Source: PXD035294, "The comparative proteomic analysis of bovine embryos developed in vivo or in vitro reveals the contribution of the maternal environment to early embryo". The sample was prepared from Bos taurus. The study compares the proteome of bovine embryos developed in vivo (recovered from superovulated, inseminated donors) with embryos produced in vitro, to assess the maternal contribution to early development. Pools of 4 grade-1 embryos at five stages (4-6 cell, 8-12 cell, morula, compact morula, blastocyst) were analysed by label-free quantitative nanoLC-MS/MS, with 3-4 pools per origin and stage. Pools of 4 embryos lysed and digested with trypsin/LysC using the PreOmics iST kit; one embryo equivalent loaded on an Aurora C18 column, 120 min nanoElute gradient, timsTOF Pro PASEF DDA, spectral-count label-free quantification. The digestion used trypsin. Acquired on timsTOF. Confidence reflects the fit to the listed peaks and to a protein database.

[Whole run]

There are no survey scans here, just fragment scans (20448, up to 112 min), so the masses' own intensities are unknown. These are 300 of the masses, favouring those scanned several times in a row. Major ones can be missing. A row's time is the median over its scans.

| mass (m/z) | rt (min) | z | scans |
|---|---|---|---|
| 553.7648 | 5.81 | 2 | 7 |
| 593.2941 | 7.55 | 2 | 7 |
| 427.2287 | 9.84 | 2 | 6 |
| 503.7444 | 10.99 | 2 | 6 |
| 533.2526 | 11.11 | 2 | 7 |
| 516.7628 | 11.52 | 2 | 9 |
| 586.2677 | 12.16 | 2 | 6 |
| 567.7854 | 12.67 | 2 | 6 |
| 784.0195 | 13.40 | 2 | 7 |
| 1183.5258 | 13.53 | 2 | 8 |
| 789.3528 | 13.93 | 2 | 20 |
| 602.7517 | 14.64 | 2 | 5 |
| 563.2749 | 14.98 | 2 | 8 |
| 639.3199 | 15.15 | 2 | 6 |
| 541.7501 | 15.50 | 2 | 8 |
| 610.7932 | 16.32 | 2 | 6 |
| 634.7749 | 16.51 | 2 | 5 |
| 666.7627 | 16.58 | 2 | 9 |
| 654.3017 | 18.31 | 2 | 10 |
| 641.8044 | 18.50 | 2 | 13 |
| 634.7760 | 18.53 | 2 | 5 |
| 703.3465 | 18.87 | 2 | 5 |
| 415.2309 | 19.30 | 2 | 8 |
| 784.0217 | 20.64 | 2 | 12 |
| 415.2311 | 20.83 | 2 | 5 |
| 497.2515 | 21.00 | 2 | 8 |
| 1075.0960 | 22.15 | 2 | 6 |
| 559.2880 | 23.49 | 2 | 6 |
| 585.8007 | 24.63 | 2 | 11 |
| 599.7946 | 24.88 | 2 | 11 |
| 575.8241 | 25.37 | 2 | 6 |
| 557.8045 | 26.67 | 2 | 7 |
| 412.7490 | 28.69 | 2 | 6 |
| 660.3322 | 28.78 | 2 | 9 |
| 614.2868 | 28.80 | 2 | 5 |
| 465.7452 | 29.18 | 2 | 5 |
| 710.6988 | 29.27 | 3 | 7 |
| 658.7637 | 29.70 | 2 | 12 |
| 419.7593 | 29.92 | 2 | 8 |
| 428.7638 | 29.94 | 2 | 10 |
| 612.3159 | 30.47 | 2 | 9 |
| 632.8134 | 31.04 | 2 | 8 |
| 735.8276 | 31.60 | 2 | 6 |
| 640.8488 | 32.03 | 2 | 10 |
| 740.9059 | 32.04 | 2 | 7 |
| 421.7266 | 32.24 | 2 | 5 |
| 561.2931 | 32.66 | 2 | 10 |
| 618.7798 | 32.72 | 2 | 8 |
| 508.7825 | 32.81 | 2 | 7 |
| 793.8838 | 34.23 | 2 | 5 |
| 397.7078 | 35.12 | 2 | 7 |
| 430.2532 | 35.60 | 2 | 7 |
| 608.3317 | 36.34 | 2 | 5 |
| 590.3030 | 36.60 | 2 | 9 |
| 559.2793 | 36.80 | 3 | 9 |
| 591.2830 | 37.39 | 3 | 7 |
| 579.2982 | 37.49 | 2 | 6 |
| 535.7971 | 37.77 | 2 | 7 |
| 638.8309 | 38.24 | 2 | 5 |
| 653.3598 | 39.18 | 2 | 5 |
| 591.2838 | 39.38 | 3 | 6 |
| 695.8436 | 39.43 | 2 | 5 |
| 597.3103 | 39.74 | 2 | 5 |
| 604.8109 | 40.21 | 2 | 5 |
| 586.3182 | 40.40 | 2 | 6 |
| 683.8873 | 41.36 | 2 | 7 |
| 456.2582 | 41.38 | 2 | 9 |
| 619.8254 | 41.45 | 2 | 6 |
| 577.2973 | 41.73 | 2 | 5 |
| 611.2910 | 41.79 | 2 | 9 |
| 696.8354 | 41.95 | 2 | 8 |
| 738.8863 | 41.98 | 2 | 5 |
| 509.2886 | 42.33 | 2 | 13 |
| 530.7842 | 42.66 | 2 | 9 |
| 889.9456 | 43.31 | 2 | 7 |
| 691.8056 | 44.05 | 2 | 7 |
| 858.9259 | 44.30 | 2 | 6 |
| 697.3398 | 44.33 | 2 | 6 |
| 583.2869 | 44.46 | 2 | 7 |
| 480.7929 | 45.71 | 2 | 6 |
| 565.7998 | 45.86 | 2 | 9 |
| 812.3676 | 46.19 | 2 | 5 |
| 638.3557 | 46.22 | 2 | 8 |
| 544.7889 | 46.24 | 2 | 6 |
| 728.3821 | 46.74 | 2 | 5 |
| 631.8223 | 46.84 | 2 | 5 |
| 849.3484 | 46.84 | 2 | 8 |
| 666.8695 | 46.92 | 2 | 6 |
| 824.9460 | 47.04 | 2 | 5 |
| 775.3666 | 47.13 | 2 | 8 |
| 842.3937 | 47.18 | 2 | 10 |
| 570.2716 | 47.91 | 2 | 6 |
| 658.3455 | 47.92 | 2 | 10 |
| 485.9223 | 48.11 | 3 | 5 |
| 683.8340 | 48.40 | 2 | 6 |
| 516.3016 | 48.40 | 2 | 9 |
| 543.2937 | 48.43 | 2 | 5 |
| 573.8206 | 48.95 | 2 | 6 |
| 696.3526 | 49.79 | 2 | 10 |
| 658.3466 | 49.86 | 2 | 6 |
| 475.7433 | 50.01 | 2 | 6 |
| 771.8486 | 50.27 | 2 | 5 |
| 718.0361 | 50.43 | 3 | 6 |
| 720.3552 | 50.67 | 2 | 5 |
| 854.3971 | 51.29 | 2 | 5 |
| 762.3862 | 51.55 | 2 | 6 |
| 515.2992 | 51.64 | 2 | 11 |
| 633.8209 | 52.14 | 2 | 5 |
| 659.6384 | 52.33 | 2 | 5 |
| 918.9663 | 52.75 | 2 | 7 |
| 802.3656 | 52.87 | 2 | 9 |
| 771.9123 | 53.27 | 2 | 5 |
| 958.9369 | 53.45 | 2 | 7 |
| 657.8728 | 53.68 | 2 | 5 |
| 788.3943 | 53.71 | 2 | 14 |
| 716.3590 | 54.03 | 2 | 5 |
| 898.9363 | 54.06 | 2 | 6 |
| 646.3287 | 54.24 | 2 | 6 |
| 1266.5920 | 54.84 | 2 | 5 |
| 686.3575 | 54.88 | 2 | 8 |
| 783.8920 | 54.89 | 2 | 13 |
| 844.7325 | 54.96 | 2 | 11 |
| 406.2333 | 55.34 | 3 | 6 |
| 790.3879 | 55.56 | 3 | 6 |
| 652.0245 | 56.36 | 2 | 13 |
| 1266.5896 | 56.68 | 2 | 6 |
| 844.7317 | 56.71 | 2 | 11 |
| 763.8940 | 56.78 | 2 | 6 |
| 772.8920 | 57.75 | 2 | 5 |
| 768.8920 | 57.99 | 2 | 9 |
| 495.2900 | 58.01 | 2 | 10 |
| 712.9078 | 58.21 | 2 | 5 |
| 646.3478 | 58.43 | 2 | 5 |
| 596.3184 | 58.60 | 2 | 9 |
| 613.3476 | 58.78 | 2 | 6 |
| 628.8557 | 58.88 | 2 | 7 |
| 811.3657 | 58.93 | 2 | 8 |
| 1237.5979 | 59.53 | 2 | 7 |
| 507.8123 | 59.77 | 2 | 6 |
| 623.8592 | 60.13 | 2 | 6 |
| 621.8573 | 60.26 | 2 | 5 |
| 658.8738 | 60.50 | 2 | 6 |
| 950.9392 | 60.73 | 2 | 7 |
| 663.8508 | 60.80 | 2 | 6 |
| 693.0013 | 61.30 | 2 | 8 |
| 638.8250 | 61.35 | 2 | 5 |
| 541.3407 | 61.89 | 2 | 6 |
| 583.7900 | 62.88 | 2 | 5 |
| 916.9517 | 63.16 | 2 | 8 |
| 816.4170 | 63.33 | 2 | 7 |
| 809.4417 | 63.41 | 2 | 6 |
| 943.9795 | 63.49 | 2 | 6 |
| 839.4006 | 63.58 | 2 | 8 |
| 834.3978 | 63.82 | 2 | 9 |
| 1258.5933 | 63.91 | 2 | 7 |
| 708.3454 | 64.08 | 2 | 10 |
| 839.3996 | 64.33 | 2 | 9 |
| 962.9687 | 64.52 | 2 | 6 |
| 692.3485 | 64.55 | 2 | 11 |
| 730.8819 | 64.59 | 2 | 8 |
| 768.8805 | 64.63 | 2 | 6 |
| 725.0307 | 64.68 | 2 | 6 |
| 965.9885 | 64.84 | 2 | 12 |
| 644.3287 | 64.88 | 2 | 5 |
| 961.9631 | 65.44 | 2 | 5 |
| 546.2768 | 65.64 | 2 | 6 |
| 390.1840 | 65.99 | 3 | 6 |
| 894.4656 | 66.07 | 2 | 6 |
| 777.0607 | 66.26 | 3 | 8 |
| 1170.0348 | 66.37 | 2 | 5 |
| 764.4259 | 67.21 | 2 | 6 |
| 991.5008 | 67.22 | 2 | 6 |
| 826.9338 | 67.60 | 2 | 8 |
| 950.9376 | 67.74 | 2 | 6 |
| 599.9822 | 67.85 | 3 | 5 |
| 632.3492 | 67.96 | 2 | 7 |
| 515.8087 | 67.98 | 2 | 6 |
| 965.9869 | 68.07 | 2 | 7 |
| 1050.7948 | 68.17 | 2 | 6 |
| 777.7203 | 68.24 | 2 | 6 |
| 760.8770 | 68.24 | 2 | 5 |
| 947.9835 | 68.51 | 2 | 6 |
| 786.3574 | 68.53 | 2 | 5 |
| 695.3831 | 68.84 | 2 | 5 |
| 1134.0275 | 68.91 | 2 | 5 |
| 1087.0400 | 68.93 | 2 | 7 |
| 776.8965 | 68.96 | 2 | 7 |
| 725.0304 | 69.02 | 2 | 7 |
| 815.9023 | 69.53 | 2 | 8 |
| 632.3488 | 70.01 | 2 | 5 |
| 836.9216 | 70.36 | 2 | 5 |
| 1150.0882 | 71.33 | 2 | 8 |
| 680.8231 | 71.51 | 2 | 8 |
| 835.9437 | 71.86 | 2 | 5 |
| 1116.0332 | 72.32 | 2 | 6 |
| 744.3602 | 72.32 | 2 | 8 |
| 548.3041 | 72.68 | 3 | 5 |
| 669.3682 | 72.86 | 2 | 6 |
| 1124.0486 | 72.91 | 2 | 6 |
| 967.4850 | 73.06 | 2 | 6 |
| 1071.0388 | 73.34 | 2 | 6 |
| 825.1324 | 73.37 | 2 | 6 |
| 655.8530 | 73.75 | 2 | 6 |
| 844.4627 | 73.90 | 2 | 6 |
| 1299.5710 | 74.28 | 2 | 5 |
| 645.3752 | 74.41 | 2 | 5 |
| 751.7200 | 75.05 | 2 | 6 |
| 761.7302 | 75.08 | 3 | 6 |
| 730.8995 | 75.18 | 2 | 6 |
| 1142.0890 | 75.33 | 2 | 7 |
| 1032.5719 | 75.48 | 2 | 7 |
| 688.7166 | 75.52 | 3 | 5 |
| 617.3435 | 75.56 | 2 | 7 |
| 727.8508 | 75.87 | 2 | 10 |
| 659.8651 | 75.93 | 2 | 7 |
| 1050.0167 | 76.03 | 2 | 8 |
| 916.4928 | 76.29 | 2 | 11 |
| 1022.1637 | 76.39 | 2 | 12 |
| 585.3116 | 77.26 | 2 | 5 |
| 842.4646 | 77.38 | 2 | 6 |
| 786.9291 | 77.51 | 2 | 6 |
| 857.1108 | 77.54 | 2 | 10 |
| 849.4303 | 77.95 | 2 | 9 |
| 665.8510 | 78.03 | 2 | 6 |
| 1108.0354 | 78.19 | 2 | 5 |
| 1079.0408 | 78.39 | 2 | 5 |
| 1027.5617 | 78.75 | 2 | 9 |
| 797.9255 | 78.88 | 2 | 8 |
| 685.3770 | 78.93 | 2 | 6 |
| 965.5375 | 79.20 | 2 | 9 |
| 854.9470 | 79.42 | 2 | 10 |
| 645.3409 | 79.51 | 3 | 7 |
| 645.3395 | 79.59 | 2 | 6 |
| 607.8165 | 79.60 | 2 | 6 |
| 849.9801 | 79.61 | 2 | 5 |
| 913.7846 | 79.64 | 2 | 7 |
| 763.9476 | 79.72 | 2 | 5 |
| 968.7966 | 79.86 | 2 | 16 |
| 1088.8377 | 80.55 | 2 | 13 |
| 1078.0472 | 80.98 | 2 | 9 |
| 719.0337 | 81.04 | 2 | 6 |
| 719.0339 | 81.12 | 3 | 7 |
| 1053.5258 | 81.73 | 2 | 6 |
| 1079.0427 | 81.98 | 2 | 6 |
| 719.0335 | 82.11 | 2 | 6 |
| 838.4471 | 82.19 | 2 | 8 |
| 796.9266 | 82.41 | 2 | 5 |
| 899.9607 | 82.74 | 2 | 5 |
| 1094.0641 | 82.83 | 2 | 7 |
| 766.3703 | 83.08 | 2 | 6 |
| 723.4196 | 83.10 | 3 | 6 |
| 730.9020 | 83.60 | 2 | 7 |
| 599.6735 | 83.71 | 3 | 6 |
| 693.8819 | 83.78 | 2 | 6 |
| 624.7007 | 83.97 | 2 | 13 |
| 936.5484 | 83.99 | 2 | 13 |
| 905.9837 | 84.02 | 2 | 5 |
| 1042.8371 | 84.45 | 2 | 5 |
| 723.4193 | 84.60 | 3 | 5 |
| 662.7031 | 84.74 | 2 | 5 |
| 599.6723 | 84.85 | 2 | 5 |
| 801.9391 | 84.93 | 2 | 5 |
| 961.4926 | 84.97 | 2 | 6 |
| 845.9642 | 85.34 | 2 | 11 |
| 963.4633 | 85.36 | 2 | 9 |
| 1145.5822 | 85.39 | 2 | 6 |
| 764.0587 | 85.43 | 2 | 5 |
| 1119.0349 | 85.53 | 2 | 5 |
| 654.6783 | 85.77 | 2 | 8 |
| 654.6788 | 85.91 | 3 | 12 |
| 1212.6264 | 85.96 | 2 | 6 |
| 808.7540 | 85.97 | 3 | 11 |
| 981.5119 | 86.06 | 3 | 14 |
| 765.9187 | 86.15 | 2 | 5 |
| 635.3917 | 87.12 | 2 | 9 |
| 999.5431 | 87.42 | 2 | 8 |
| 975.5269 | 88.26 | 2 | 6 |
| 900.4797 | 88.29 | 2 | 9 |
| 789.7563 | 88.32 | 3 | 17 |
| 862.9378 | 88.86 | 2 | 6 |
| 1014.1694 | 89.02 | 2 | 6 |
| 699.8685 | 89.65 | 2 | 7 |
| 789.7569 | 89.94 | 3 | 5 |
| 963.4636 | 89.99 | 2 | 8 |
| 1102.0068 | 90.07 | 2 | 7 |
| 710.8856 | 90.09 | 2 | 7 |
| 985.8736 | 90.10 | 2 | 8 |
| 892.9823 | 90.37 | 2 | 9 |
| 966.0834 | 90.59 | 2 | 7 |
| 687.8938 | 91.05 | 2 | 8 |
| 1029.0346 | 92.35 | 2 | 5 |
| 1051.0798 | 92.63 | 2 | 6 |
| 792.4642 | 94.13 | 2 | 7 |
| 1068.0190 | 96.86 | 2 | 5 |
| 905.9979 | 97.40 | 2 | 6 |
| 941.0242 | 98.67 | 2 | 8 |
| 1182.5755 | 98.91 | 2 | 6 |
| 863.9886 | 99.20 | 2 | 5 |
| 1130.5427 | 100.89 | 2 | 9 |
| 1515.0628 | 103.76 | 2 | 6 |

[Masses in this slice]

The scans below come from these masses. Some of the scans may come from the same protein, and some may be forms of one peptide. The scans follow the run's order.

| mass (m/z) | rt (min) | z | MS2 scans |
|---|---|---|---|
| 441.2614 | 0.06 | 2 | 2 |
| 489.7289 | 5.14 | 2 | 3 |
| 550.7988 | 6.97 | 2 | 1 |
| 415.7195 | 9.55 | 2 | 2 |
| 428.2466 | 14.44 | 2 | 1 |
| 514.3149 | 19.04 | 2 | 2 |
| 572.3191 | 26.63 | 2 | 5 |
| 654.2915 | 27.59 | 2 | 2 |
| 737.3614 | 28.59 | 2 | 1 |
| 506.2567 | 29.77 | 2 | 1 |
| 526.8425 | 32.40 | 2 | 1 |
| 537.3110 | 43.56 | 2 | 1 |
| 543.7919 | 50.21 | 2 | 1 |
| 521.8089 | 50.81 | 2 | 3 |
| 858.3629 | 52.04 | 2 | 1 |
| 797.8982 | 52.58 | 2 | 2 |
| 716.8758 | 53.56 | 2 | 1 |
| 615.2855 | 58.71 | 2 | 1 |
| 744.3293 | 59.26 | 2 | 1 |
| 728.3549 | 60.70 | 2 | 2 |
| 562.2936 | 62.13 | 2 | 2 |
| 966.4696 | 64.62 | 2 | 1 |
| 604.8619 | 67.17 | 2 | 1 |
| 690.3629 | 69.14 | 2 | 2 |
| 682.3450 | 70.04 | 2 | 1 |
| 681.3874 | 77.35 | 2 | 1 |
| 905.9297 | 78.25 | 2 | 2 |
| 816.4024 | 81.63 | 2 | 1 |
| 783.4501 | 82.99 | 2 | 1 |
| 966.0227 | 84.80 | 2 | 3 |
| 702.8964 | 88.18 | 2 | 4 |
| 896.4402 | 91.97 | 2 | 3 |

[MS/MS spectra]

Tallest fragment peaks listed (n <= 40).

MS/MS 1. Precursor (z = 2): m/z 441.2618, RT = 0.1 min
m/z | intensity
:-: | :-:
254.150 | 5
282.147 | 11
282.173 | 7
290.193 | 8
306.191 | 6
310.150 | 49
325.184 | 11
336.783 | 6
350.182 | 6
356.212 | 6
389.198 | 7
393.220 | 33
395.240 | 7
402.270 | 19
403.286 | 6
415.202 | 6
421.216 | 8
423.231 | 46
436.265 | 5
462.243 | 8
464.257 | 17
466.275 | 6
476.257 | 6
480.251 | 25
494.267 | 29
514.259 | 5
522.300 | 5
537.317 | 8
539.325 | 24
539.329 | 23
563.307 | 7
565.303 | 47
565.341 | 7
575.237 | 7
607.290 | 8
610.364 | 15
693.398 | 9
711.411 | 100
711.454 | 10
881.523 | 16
Interpreted peaks: y7 (711.411) | internal-TAH (310.150) | internal-TAHL (423.231) | internal-AHLA (393.220) | b5 (480.251) | y5 (539.329) | y4 (402.270) | parent (881.523) | y6 (610.364) | b4-H2O (325.184) | y7-H2O (693.398) | b5-H2O (462.243) | y7++ (356.212) | b3-H2O (254.150) | y5-NH3 (522.300)
Best hit: AVTAHLAAK - confident, 99%
From: UDP-glucose ceramide glucosyltransferase-like 1 (UGGT2, A0AAA9RVW3)

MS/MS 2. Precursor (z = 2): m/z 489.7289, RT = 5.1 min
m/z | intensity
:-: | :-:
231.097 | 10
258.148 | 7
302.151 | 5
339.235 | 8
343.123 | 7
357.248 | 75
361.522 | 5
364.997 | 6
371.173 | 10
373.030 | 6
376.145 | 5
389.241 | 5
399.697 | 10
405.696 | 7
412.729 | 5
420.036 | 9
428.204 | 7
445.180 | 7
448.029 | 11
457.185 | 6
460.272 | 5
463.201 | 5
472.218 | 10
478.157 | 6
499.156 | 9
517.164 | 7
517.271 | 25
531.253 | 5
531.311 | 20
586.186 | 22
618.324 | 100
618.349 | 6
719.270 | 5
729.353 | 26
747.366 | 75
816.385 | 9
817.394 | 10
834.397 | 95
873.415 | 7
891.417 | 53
Interpreted peaks: y5 (618.324) | y7 (834.397) | y3 (357.248) | y6 (747.366) | y8 (891.417) | y6-H2O (729.353) | y4 (517.271) | internal-ET (231.097) | internal-C(cam)PL (371.173) | internal-TC(cam)PL (472.218) | y7-H2O (816.385) | y3-H2O (339.235) | b4-H2O (343.123) | y8-H2O (873.415) | internal-SETC(cam) (478.157)
Best hit: SGSETC(cam)PLK - confident, 99%
From: NACHT, LRR and PYD domains-containing protein 9 (NLRP9, Q288C4)

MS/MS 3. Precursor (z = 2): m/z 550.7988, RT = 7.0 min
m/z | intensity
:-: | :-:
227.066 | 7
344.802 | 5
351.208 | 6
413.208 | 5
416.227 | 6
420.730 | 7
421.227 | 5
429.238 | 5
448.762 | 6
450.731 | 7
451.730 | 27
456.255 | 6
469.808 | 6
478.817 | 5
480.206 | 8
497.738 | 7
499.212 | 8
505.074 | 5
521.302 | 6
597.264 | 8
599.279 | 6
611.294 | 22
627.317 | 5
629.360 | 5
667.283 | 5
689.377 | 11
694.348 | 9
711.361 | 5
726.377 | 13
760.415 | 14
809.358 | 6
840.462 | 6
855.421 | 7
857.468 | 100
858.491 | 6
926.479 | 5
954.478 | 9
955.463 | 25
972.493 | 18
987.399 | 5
Interpreted peaks: y8 (857.468) | y9-NH3 (955.463) | y9 (972.493) | y7 (760.415) | b7 (726.377) | y6 (689.377) | b9 (954.478) | b8 (855.421) | y8-NH3++ (420.730) | b6 (627.317) | y8++ (429.238)
Best hit: KDPANTVEVK - confident, 99%
From: Histone H1.8 (H1-8, Q3HNG7)

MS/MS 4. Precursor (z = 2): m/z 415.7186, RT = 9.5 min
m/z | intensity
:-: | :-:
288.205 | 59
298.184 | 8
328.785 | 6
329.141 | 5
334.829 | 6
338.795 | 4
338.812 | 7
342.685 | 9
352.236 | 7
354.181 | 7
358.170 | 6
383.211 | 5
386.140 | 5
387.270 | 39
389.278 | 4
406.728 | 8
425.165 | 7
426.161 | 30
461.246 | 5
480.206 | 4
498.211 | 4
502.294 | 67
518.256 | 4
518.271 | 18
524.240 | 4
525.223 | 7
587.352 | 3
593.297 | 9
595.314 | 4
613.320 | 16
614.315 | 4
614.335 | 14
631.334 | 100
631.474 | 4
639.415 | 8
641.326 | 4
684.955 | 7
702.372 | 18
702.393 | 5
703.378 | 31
Interpreted peaks: y4 (502.294) | y2 (288.205) | y3 (387.270) | b4-H2O (426.161) | y6-NH3++ (342.685) | b5-H2O (525.223) | b3 (329.141)
Best hit: EQADVLR - leaning, 80%; none of these - doubtful, 20%
From: LOC510193 protein (LOC510193, A6QP86), if the peptide is right

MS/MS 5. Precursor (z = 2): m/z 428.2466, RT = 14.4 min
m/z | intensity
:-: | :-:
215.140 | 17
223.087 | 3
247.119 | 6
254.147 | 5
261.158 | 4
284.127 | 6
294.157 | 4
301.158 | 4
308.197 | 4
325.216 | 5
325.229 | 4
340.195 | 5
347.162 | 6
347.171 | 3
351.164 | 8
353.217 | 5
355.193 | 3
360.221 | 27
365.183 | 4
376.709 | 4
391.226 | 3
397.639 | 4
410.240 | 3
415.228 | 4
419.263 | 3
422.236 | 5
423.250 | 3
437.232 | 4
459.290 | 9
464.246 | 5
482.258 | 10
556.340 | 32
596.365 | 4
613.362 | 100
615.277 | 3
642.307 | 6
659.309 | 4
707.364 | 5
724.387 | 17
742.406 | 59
Interpreted peaks: y6 (613.362) | y7 (742.406) | y5 (556.340) | y3 (360.221) | y7-H2O (724.387) | a2 (215.140) | y4 (459.290) | internal-GPVV (353.217) | internal-GPV (254.147) | y2 (261.158) | internal-PVVN (410.240)
Best hit: LEGPVVNK - confident, 99%
From: NLR family pyrin domain containing 8 (NLRP8, E1BL33)

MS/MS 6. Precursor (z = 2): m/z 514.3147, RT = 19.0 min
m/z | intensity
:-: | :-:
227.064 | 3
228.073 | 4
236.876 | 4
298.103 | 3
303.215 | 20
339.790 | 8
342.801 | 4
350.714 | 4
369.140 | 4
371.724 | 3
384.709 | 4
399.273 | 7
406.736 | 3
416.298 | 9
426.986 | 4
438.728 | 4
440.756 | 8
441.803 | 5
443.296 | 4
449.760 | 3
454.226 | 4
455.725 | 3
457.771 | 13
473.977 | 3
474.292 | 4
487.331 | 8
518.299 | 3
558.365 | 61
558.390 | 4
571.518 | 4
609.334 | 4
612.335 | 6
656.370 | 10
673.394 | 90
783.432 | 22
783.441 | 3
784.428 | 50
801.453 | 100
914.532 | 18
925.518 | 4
Interpreted peaks: y7 (801.453) | y6 (673.394) | y5 (558.365) | y7-NH3 (784.428) | y2 (303.215) | y8 (914.532) | y8++ (457.771) | y6-NH3 (656.370) | y3 (416.298) | y4 (487.331) | y3-NH3 (399.273) | b6 (612.335) | y7-H2O (783.441)
Best hit: LLQDAALKR - confident, 99%
From: NLR family pyrin domain containing 8 (NLRP8, E1BL33)

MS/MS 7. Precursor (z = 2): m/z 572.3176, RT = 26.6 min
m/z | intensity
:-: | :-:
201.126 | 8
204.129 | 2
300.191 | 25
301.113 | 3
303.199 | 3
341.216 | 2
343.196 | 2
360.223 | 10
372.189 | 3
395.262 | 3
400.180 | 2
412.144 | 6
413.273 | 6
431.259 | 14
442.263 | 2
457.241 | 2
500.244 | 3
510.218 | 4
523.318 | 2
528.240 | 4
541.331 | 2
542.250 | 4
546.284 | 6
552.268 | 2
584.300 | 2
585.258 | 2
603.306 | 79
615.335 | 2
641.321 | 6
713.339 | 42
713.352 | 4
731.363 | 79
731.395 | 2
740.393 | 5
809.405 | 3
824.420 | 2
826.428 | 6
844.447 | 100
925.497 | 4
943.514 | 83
Interpreted peaks: y9 (844.447) | y10 (943.514) | y7 (603.306) | y8 (731.363) | b3 (300.191) | y5 (431.259) | y4 (360.223) | y6 (546.284) | b4 (413.273) | y10-H2O (925.497) | y8-H2O (713.352) | internal-QGD (301.113) | b4-H2O (395.262) | y3 (303.199) | b5 (541.331) | y4-NH3 (343.196) | internal-VLQ (341.216) | b5-H2O (523.318)
Best hit: TVVLQGDAGVGK - confident, 99%
From: NLR family pyrin domain containing 8 (NLRP8, E1BL33)

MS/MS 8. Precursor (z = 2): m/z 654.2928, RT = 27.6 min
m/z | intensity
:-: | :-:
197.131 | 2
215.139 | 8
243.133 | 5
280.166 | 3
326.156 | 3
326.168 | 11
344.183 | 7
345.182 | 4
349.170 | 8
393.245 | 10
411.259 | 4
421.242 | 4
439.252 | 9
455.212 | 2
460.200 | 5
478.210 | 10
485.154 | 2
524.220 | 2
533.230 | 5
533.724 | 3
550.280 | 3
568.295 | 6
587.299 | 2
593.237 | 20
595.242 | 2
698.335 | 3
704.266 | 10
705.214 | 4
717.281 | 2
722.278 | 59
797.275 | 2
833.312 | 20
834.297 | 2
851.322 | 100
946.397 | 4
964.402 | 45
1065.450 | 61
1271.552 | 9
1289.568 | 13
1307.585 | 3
Interpreted peaks: y7 (851.322) | y9 (1065.450) | y6 (722.278) | y8 (964.402) | y5 (593.237) | y7-H2O (833.312) | b3-H2O (326.168) | y4 (478.210) | y6-H2O (704.266) | b4-H2O (439.252) | a2 (215.139) | y3 (349.170) | b3 (344.183) | b5-H2O (568.295) | b2 (243.133) | y4-H2O (460.200) | y9++ (533.230) | y8-H2O (946.397) | parent (1307.585) | y7-NH3 (834.297) | y9-H2O++ (524.220)
Best hit: ELTLEEDESDK - confident, 99%
From: NLR family pyrin domain containing 8 (NLRP8, E1BL33)

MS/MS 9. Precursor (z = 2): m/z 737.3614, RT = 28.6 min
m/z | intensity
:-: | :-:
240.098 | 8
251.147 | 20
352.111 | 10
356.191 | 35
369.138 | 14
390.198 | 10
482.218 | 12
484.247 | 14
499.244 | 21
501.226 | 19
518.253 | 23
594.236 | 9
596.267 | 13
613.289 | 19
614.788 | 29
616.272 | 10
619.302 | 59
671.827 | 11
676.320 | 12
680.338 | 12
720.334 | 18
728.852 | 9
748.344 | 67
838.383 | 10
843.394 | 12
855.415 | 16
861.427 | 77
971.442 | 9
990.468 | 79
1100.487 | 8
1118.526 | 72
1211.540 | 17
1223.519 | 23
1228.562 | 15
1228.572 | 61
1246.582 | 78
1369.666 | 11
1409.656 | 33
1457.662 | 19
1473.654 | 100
Interpreted peaks: y8 (990.468) | y10 (1246.582) | y7 (861.427) | y9 (1118.526) | y6 (748.344) | y10-H2O (1228.572) | y5 (619.302) | b3 (356.191) | y10-H2O++ (614.788) | y4 (518.253) | y4-NH3 (501.226) | b5 (613.289) | b7 (855.415) | b4 (484.247) | b5-NH3 (596.267) | y11++ (680.338) | y11-NH3++ (671.827) | y3 (390.198) | b7-NH3 (838.383) | parent-NH3++ (728.852)
Best hit: NLQQELETQNEK - confident, 99%
From: Kinesin-like protein (KIF23, A5D7N6)

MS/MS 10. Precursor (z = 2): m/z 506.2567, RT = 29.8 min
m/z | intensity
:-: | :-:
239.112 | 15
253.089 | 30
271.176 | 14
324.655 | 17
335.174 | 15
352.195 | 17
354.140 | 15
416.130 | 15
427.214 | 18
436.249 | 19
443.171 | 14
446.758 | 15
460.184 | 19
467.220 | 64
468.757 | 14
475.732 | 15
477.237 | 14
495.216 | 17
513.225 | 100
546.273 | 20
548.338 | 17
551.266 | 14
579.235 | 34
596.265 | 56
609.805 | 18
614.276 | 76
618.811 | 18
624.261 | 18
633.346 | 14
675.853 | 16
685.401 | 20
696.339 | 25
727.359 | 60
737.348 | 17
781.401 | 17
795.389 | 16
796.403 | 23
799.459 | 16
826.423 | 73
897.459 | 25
Interpreted peaks: y4 (513.225) | y5 (614.276) | y7 (826.423) | internal-LTHD (467.220) | y6 (727.359) | y5-H2O (596.265) | y8 (897.459) | internal-LTH (352.195) | y4-H2O (495.216) | internal-THD (354.140)
Best hit: NAVLTHDEL - confident, 99%
From: UDP-glucose ceramide glucosyltransferase-like 1 (UGGT2, A0AAA9RVW3)

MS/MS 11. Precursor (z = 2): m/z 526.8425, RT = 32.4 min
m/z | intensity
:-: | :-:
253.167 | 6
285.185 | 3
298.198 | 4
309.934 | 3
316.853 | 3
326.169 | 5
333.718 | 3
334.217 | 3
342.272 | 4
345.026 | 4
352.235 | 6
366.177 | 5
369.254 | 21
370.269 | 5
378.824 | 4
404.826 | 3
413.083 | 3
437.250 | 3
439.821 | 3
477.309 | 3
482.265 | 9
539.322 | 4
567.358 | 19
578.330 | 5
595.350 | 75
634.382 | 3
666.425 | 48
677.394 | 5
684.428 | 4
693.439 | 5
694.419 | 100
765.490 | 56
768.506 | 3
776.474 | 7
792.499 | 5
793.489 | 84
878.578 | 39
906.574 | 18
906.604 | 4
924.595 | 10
Interpreted peaks: b6 (694.419) | b7 (793.489) | b5 (595.350) | a7 (765.490) | y6-H2O (666.425) | a8 (878.578) | b3 (369.254) | a5 (567.358) | b8 (906.574) | b7-NH3 (776.474) | b3-NH3 (352.235) | internal-PEV (326.169) | b6-NH3 (677.394) | b5-NH3 (578.330) | y6 (684.428) | y5-H2O++ (285.185) | y8++ (477.309) | y6-H2O++ (333.718)
Best hit: VLRPEVVLK - confident, 99%
From: NLR family pyrin domain containing 8 (NLRP8, E1BL33)

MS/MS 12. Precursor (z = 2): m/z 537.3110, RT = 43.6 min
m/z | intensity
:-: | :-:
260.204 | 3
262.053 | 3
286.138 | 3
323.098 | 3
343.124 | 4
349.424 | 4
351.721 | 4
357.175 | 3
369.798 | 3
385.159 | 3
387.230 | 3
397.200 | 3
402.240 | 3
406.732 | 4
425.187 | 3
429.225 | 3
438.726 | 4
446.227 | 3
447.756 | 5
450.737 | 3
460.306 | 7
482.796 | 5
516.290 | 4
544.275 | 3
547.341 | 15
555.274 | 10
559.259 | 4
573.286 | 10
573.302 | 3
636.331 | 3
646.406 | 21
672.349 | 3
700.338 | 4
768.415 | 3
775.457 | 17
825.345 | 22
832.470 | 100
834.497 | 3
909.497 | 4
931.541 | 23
Interpreted peaks: y8 (832.470) | y9 (931.541) | y6 (646.406) | y7 (775.457) | y5 (547.341) | y4 (460.306) | b10-H2O (909.497) | internal-VGE (286.138) | internal-AVGE (357.175)
Best hit: AAVGEVSSIIK - confident, 99%
From: ADP-ribosylation factor GTPase-activating protein 3 (ARFGAP3, Q17R07)

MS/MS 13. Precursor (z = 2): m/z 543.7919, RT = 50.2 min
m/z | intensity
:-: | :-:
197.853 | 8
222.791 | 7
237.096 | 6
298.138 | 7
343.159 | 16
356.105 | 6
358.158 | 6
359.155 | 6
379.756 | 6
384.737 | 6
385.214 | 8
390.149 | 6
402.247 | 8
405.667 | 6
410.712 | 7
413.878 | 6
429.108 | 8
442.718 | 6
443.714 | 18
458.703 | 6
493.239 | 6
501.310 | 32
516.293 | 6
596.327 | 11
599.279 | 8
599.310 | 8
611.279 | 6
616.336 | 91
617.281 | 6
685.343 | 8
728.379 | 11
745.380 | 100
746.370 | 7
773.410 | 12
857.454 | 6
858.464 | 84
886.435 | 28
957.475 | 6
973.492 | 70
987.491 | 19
Interpreted peaks: y6 (745.380) | y5 (616.336) | y7 (858.464) | y8 (973.492) | y4 (501.310) | internal-DVQ (343.159) | y3-NH3 (385.214) | y3 (402.247) | b6 (685.343) | y5-NH3 (599.310) | internal-DLE (358.158)
Best hit: LDLEDVQVR - confident, 99%
From: Structural maintenance of chromosomes protein (SMC4, E1BMZ9)

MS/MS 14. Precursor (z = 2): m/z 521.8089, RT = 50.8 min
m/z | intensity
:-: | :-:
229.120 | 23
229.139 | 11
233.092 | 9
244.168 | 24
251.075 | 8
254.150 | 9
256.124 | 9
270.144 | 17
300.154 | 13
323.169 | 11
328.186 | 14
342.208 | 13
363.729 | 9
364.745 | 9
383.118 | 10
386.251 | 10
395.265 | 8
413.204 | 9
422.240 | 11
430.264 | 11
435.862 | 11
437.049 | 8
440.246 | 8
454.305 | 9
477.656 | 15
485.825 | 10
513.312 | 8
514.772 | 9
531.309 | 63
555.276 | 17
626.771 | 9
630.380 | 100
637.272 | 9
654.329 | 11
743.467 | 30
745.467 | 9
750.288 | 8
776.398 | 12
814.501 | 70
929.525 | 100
Interpreted peaks: y9 (929.525) | y6 (630.380) | y8 (814.501) | y5 (531.309) | y7 (743.467) | y2 (244.168) | b2 (229.120) | b3 (300.154) | y7-NH3++ (363.729) | y5-H2O (513.312)
Best hit: IDALVSSLPK - confident, 99%
From: UDP-glucose ceramide glucosyltransferase-like 1 (UGGT2, A0AAA9RVW3)

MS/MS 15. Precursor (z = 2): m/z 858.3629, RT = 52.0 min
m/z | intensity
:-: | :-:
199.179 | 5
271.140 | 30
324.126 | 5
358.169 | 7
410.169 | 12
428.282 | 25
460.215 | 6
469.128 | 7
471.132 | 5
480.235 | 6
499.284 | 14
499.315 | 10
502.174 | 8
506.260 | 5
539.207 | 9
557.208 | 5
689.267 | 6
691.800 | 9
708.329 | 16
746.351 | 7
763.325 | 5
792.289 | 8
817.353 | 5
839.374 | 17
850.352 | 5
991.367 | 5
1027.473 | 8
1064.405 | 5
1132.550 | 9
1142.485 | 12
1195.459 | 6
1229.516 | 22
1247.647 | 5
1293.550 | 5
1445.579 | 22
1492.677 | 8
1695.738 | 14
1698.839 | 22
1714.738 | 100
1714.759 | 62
Interpreted peaks: b3 (271.140) | y10 (1229.516) | y12 (1445.579) | y6 (839.374) | y5 (708.329) | y9 (1142.485) | y8 (1027.473) | b4 (358.169) | b7 (689.267) | b10-NH3 (991.367) | b6-NH3 (557.208)
Best hit: NGVSESDTSMWLDM(ox)K - leaning, 75%; NGVSESDTSM(ox)WLDMK - doubtful, 20%
Too few site-determining ions to place the modification firmly.
From: NACHT, LRR and PYD domains-containing protein 9 (NLRP9, Q288C4)

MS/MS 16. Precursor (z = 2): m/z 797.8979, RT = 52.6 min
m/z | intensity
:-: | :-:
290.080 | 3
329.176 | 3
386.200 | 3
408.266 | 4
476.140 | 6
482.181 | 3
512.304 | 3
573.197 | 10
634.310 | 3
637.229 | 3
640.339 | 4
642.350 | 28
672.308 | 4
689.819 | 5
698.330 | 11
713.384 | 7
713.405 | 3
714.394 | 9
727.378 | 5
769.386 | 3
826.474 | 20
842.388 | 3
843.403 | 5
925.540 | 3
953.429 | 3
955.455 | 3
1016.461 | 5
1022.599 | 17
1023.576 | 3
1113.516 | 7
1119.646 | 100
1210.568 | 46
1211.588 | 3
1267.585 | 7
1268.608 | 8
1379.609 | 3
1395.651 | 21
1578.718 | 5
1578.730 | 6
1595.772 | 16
Interpreted peaks: y10 (1119.646) | y5 (642.350) | y7 (826.474) | y9 (1022.599) | b5 (573.197) | y6 (713.384) | b4 (476.140) | y11++ (640.339) | y13++ (769.386) | y8 (925.540) | b9 (953.429) | internal-EC(cam) (290.080)
Best hit: GEEC(cam)PPVLAPQLER - confident, 99%
From: NLR family pyrin domain containing 8 (NLRP8, E1BL33)
Probable second peptide in the scan: TVQGPPSSDYIFER [z=2] - b4 (386.200) | y5 (727.378) | y8 (1016.461) | y9 (1113.516) | y10 (1210.568) | y11 (1267.585) | y12 (1395.651)

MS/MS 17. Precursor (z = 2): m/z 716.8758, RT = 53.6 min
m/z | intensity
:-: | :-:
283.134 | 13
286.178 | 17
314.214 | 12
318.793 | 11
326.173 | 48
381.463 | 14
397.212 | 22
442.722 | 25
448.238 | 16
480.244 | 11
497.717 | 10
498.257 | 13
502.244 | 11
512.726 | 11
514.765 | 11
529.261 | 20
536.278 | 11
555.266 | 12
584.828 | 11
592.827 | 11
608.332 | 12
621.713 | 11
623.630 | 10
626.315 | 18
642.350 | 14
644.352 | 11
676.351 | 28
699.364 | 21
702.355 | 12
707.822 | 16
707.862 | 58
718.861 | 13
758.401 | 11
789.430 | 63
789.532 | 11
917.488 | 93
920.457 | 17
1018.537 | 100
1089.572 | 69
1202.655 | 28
Interpreted peaks: y9 (1018.537) | y8 (917.488) | y10 (1089.572) | y7 (789.430) | b3-H2O (326.173) | y6 (676.351) | y11 (1202.655) | b6-H2O (626.315) | y4 (448.238) | b5-H2O (498.257) | y11-H2O++ (592.827)
Best hit: ETLATQLDLAETK - confident, 99%
From: Rho-associated protein kinase (ROCK1, F1MF50)

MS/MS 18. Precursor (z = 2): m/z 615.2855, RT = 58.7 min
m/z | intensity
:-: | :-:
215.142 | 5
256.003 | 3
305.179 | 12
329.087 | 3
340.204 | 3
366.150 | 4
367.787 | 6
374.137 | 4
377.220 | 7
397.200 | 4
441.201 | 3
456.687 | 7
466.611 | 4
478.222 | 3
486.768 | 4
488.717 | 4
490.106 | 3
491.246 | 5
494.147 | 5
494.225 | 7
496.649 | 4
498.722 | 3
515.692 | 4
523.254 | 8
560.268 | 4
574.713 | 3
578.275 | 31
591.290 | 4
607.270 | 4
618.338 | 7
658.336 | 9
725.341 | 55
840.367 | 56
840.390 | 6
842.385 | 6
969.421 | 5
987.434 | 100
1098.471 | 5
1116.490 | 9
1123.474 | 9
Interpreted peaks: y9 (987.434) | y8 (840.367) | y7 (725.341) | y6 (578.275) | y3 (305.179) | y10 (1116.490) | y9++ (494.225) | y5 (491.246) | y9-H2O (969.421) | y10-H2O (1098.471) | y6-H2O (560.268)
Best hit: LEFDFSDATGK - confident, 99%
From: TACC3 protein (TACC3, A6QL93)

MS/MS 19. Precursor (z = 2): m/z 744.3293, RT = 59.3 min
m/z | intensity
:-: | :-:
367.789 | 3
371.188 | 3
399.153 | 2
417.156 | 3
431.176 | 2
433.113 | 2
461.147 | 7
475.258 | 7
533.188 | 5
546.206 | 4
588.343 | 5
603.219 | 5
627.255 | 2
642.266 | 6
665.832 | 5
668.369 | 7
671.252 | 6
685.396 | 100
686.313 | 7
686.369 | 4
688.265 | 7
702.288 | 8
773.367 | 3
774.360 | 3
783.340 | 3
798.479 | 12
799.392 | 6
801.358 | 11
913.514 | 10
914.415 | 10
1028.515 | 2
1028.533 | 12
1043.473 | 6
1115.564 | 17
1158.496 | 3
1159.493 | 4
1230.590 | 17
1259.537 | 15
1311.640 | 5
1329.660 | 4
Interpreted peaks: y10 (1259.537) | y7 (914.415) | y5 (686.313) | y8 (1043.473) | y6 (799.392) | b6-H2O (671.252) | y9 M+1 (1159.493) | y9 (1158.496)
Best hit: EVTDEDLNDYFK - confident, 99%
From: 3-hydroxyisobutyryl-CoA hydrolase, mitochondrial (HIBCH, Q2HJ73)

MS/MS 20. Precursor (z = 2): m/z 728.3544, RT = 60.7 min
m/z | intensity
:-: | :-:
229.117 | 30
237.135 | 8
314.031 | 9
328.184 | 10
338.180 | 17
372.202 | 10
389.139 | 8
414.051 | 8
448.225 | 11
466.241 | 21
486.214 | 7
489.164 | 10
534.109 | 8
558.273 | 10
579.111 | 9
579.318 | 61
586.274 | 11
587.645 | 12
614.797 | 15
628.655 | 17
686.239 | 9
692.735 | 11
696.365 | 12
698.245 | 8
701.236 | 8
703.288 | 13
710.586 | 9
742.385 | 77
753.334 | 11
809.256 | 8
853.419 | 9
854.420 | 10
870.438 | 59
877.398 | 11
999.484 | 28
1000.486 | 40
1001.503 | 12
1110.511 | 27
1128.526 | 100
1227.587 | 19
Interpreted peaks: y8 (1128.526) | y5 (742.385) | y4 (579.318) | y6 (870.438) | b2 (229.117) | y7 (999.484) | y8-H2O (1110.511) | y3 (466.241) | y9 (1227.587) | y2 (338.180) | b5 (586.274) | y3-H2O (448.225) | b7 (877.398) | a5 (558.273) | b3 (328.184) | y6-NH3 (853.419) | internal-VEEQ (486.214)
Best hit: DLVEEQYLQYR - confident, 99%
From: MAGE domain-containing protein (LOC508073, G3MYS0)

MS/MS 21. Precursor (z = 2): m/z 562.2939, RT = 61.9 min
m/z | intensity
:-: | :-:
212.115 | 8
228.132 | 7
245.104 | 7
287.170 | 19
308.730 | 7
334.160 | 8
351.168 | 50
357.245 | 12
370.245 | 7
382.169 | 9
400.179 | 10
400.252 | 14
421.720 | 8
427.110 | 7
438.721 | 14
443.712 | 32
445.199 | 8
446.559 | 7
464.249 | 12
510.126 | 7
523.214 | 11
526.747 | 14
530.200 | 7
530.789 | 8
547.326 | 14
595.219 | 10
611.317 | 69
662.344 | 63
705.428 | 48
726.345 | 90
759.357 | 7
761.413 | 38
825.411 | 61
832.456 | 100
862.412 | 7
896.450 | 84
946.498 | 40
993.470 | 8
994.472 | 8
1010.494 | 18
Interpreted peaks: y8-CH4SO (832.456) | y6 (726.345) | y8 (896.450) | y5 (611.317) | y6-CH4SO (662.344) | y7 (825.411) | y3 (351.168) | y9-CH4SO (946.498) | y7-CH4SO (761.413) | y3-CH4SO (287.170) | y9 (1010.494) | y4-CH4SO (400.252) | y4 (464.249) | internal-NAVD (400.179) | y9-NH3 (993.470) | y9-NH3 M+1 (994.472) | b2 (228.132)
Best hit: INAVDFLM(ox)GK - confident, 99%
From: UDP-glucose ceramide glucosyltransferase-like 1 (UGGT2, A0AAA9RVW3)

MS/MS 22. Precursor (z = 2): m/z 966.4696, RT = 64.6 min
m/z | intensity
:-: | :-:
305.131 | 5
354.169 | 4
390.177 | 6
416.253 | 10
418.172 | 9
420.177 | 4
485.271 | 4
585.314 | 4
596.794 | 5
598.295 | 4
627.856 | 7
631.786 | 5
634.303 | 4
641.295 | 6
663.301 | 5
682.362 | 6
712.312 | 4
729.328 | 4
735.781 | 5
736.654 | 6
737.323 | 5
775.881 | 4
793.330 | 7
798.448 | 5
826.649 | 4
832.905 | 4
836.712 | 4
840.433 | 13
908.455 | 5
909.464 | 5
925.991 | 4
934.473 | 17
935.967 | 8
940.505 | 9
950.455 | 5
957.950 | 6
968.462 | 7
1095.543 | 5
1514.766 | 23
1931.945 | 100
Interpreted peaks: y13 (1514.766) | parent-CH4SO++ (934.473) | y7 (840.433) | y3 (416.253) | b4 (418.172) | b7 (793.330) | a4 (390.177) | y5 (682.362) | parent-NH3++ (957.950) | y16++ (909.464) | b7-CH4SO (729.328) | b6-CH4SO (598.295)
Best hit: NGVM(ox)PFMLSVSAEHLQR - fairly confident, 90%
From: NLR family pyrin domain containing 8 (NLRP8, E1BL33)

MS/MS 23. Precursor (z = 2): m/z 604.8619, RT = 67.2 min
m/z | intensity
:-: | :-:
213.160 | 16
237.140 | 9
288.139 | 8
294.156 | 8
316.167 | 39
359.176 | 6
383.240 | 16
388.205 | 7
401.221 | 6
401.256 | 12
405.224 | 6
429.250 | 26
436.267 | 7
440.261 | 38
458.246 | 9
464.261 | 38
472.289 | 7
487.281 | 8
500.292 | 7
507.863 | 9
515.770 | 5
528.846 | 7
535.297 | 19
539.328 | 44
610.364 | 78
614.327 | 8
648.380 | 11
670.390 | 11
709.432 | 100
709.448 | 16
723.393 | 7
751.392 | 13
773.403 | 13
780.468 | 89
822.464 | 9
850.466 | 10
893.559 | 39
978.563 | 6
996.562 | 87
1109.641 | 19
Interpreted peaks: y7 (709.432) | y8 (780.468) | y10 (996.562) | y6 (610.364) | y5 (539.328) | b3 (316.167) | y9 (893.559) | y4 (440.261) | b4 (429.250) | y11 (1109.641) | y3 (383.240) | b2 (213.160) | a4 (401.256) | b7 (670.390) | internal-CLA (288.139) | internal-VGH (294.156) | b5 (500.292) | a5 (472.289) | internal-LCLA (401.221)
Best hit: VLCLAVAVGHVK - confident, 99%
From: Large ribosomal subunit protein uL1 (RPL10A, Q5E9E6)

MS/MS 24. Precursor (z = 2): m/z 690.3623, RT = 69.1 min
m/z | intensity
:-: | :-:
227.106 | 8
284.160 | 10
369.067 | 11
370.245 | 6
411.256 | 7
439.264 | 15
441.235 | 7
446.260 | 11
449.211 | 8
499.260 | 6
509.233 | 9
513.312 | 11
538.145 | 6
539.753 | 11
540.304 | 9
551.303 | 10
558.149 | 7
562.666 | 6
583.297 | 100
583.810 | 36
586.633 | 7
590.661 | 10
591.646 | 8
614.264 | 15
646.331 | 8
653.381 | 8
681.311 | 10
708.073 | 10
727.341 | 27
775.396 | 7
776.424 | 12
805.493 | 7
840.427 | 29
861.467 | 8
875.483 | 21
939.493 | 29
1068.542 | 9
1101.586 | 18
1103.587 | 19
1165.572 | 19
Interpreted peaks: y9++ (583.297) | y6 (840.427) | y7 (939.493) | y5 (727.341) | y9 (1165.572) | y9-CH4SO (1101.586) | y4 (614.264) | y6-CH4SO (776.424) | y9-CH4SO++ (551.303) | y8 (1068.542) | b5 (540.304) | y3-H2O (449.211) | b6 (653.381) | b4 (441.235)
Best hit: TLPEVLIM(ox)EYR - confident, 99%
From: 3-hydroxyisobutyryl-CoA hydrolase, mitochondrial (HIBCH, Q2HJ73)

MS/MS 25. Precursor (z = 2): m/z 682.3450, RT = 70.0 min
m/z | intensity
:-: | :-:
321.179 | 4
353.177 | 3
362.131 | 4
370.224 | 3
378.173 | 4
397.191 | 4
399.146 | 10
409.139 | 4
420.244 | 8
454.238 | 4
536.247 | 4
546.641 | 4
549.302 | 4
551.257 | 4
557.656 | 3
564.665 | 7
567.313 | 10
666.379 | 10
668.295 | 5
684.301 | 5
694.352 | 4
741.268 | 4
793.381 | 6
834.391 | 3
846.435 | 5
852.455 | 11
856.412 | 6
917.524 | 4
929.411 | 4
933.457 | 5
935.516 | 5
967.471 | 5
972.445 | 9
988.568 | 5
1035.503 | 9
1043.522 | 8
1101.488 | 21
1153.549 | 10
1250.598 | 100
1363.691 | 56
Interpreted peaks: y11 (1250.598) | parent (1363.691) | y7 (852.455) | y5 (567.313) | y10 (1153.549) | y6 (666.379) | b9 (1043.522) | y4 (420.244) | internal-PGEDWV (684.301) | y8 (967.471) | y5-H2O (549.302) | y3 (321.179)
Best hit: LPGEDWVFVSSK - confident, 99%
From: GDP-L-fucose synthase (GFUS, A0A3Q1M2A1)

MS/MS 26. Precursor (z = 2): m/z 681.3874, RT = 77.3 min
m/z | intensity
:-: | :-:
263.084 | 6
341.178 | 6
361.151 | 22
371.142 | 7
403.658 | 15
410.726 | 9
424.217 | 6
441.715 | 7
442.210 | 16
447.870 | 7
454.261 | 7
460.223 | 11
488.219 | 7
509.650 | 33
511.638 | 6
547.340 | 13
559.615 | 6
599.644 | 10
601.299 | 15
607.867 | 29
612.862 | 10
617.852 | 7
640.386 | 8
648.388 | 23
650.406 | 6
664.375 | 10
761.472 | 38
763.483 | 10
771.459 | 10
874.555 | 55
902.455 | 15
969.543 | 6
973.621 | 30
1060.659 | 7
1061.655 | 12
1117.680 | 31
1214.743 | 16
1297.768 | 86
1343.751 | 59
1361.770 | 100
Interpreted peaks: parent (1361.770) | y8 (874.555) | y7 (761.472) | y11 (1117.680) | y9 (973.621) | y12++ (607.867) | y6 (648.388) | y12 (1214.743) | b9 (902.455) | b6 (601.299) | y5 (547.340) | a5 (460.223) | b5 (488.219) | b4-H2O (371.142) | internal-PGSVL (454.261) | y10 (1060.659) | b5-CH4SO (424.217) | internal-PGSV (341.178)
Best hit: M(ox)PGSVLLTSLLSK - confident, 99%
From: NLR family pyrin domain containing 8 (NLRP8, E1BL33)

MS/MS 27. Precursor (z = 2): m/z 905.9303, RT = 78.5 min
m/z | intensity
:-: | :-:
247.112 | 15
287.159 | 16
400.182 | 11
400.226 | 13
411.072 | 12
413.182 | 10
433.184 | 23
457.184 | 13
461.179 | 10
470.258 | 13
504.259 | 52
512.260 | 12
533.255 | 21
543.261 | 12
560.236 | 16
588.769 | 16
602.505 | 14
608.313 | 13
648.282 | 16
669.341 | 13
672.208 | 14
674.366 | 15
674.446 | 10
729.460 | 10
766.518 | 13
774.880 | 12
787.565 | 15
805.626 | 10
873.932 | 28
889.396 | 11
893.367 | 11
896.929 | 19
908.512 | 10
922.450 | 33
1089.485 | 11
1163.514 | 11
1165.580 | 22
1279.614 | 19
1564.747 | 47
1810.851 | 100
Interpreted peaks: parent (1810.851) | y4 (504.259) | y13 (1564.747) | y8 (922.450) | parent-CH4SO++ (873.932) | b3 (433.184) | y11 (1279.614) | parent-H2O++ (896.929) | b2 (247.112) | y6 (674.366) | b7 (889.396)
Best hit: M(ox)VWVDLEM(ox)TGLDIEK - fairly confident, 90%
From: Oligoribonuclease, mitochondrial (REXO2, A2VE52)

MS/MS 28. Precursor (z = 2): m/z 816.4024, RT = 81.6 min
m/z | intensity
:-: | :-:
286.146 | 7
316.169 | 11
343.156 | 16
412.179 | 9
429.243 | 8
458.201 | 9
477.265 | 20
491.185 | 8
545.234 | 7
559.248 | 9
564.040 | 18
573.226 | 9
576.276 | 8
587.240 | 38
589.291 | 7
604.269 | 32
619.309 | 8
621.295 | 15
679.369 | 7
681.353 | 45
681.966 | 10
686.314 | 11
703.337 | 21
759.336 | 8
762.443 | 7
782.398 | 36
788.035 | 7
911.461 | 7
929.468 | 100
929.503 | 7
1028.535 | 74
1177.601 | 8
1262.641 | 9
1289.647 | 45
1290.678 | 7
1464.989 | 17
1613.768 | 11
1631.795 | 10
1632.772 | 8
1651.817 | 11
Interpreted peaks: y9 (929.468) | y10 (1028.535) | y7 (681.353) | y12 (1289.647) | b6-NH3 (587.240) | y8 (782.398) | b6 (604.269) | b7 (703.337) | y5 (477.265) | b4 (343.156) | b7-NH3 (686.314) | parent (1631.795) | a6 (576.276) | y9-H2O (911.461)
Best hit: GGDINFVFTGFSVSGK - fairly confident, 90%
From: Uncharacterized protein (LOC515570, F1MF76)

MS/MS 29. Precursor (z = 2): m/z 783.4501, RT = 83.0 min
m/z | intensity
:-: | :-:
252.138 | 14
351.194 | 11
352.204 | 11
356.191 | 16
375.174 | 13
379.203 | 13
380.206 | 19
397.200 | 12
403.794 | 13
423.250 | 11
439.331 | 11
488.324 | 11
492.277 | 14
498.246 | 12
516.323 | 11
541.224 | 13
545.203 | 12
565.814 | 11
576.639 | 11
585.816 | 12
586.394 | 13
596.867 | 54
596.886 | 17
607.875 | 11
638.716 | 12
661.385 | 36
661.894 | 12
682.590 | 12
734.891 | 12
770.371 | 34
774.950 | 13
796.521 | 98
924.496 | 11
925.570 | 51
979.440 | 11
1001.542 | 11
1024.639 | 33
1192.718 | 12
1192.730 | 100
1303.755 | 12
Interpreted peaks: y11 (1192.730) | y7 (796.521) | y11++ (596.867) | y8 (925.570) | y12++ (661.385) | b7 (770.371) | y9 (1024.639) | parent-NH3++ (774.950) | y5 (586.394) | y12-H2O (1303.755)
Best hit: LMEPAVEPLVQVLK - fairly confident, 90%
From: Malonyl-CoA-acyl carrier protein transacylase, mitochondrial (MCAT, E1BPG0)

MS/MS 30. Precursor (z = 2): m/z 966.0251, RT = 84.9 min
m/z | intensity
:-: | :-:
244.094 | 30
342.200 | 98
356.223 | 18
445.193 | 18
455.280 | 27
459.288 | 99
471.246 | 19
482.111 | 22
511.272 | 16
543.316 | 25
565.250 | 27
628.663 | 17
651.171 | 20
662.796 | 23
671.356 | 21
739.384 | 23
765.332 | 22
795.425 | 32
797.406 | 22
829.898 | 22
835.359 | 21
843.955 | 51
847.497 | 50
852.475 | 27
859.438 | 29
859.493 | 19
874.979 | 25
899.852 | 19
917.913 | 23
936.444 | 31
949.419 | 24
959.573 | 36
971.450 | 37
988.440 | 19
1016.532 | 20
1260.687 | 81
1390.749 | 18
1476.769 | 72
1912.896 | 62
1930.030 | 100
Interpreted peaks: y4 (459.288) | b3 (342.200) | y11 (1260.687) | y13 (1476.769) | y7 (847.497) | b9 (971.450) | y14++ (795.425) | b4 (455.280) | b6 (671.356)
Best hit: VEILSEGNELQFIQLAK - fairly confident, 90%
From: Rac GTPase-activating protein 1 (RACGAP1, E1BJP2)

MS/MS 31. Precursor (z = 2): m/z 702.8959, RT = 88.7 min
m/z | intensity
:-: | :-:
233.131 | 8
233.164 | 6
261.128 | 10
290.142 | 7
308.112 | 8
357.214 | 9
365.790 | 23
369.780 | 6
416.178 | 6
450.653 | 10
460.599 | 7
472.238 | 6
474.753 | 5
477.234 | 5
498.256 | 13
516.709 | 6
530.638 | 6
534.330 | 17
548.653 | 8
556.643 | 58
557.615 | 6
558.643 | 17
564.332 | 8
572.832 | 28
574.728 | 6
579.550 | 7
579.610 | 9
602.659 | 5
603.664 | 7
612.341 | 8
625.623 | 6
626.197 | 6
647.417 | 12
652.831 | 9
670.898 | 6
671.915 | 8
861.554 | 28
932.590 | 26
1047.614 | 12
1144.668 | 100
Interpreted peaks: y10 (1144.668) | y10++ (572.832) | y7 (861.554) | y8 (932.590) | y4 (534.330) | internal-PDATI (498.256) | y9 (1047.614) | y5 (647.417) | b2 (261.128) | a2 (233.131) | y10-NH3++ (564.332) | parent-CH4SO++ (670.898)
Best hit: M(ox)LPDATIIVFLR - confident, 99%
From: NLR family pyrin domain containing 8 (NLRP8, E1BL33)

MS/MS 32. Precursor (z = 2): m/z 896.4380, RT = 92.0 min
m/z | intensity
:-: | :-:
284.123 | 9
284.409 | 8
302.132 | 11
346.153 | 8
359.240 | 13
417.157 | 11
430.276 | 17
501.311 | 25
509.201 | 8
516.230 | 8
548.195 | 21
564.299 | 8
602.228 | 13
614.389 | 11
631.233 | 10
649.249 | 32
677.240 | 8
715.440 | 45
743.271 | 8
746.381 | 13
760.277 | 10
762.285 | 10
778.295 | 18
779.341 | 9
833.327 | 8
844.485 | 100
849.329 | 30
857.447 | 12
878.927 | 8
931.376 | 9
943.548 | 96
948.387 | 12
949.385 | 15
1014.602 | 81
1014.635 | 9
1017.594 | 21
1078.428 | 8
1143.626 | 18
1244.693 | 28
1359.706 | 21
Interpreted peaks: y8 (844.485) | y9 (943.548) | y10 (1014.602) | y7 (715.440) | b6 (649.249) | b8 (849.329) | y12 (1244.693) | y5 (501.311) | b5 (548.195) | y13 (1359.706) | y11 (1143.626) | b7 (778.295) | y4 (430.276) | b9 M+1 (949.385) | y3 (359.240) | b9 (948.387) | internal-DTEA (417.157) | y6 (614.389) | b3 (302.132) | b7-H2O (760.277) | b6-H2O (631.233) | b3-H2O (284.123)
Best hit: DSVMDTEAVETLAAALR - confident, 99%
From: NLR family pyrin domain containing 8 (NLRP8, E1BL33)

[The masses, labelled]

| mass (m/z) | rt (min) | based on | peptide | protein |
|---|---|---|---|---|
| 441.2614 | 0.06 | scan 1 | AVTAHLAAK | UGGT2 |
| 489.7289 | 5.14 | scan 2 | SGSETC(cam)PLK | NLRP9 |
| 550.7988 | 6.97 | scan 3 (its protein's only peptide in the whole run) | KDPANTVEVK | H1-8 (rests on one peptide) |
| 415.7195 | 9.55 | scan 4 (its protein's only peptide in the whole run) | EQADVLR (uncertain) | LOC510193 protein (A6QP86), if the peptide is right (rests on one peptide) |
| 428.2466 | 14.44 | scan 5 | LEGPVVNK | NLRP8 |
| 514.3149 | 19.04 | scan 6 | LLQDAALKR | NLRP8 |
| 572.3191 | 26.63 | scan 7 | TVVLQGDAGVGK | NLRP8 |
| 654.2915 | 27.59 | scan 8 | ELTLEEDESDK | NLRP8 |
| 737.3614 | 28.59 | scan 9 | NLQQELETQNEK | KIF23 |
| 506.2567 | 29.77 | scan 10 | NAVLTHDEL | UGGT2 |
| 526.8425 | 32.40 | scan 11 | VLRPEVVLK | NLRP8 |
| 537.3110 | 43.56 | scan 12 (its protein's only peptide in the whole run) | AAVGEVSSIIK | ARFGAP3 (rests on one peptide) |
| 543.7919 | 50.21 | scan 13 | LDLEDVQVR | SMC4 |
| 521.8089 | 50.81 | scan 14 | IDALVSSLPK | UGGT2 |
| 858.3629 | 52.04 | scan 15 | NGVSESDTSMWLDM(ox)K (site uncertain) | NLRP9 |
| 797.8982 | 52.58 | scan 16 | GEEC(cam)PPVLAPQLER | NLRP8 |
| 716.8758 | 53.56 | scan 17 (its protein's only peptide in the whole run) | ETLATQLDLAETK | ROCK1 (rests on one peptide) |
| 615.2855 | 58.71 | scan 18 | LEFDFSDATGK | TACC3 |
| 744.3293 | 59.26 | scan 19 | EVTDEDLNDYFK | HIBCH |
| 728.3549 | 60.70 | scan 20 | DLVEEQYLQYR | MAGE domain-containing protein (G3MYS0) |
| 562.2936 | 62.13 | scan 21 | INAVDFLM(ox)GK | UGGT2 |
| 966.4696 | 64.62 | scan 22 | NGVM(ox)PFMLSVSAEHLQR | NLRP8 |
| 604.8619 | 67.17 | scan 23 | VLCLAVAVGHVK | RPL10A |
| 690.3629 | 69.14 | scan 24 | TLPEVLIM(ox)EYR | HIBCH |
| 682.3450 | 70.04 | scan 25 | LPGEDWVFVSSK | GFUS |
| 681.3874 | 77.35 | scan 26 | M(ox)PGSVLLTSLLSK | NLRP8 |
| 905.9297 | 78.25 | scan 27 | M(ox)VWVDLEM(ox)TGLDIEK | REXO2 |
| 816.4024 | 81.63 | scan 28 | GGDINFVFTGFSVSGK | Uncharacterized protein (F1MF76) |
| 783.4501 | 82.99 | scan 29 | LMEPAVEPLVQVLK | MCAT |
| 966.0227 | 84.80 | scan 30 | VEILSEGNELQFIQLAK | RACGAP1 |
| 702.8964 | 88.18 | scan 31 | M(ox)LPDATIIVFLR | NLRP8 |
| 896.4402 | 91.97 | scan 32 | DSVMDTEAVETLAAALR | NLRP8 |

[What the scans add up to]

- Scans 1, 10, 14 and 21: 4 peptides of UDP-glucose ceramide glucosyltransferase-like 1 (UGGT2, A0AAA9RVW3). These scans cover residues 32-40, 663-672, 925-934 and 1509-1517 of its 1517 residues.
- Scans 2 and 15: 2 peptides of NACHT, LRR and PYD domains-containing protein 9 (NLRP9, Q288C4). These scans cover residues 382-390 and 422-436 of its 996 residues.
- Scans 5, 6, 7, 8, 11, 16, 22, 26, 31 and 32: 10 peptides of NLR family pyrin domain containing 8 (NLRP8, E1BL33). These scans cover residues 40-56, 141-151, 207-218, 312-324, 326-337, 714-730, 833-846, 1003-1020 and 1033-1040 of its 1061 residues.
- Scans 19 and 24: 2 peptides of 3-hydroxyisobutyryl-CoA hydrolase, mitochondrial (HIBCH, Q2HJ73). These scans cover residues 321-331 and 366-377 of its 386 residues.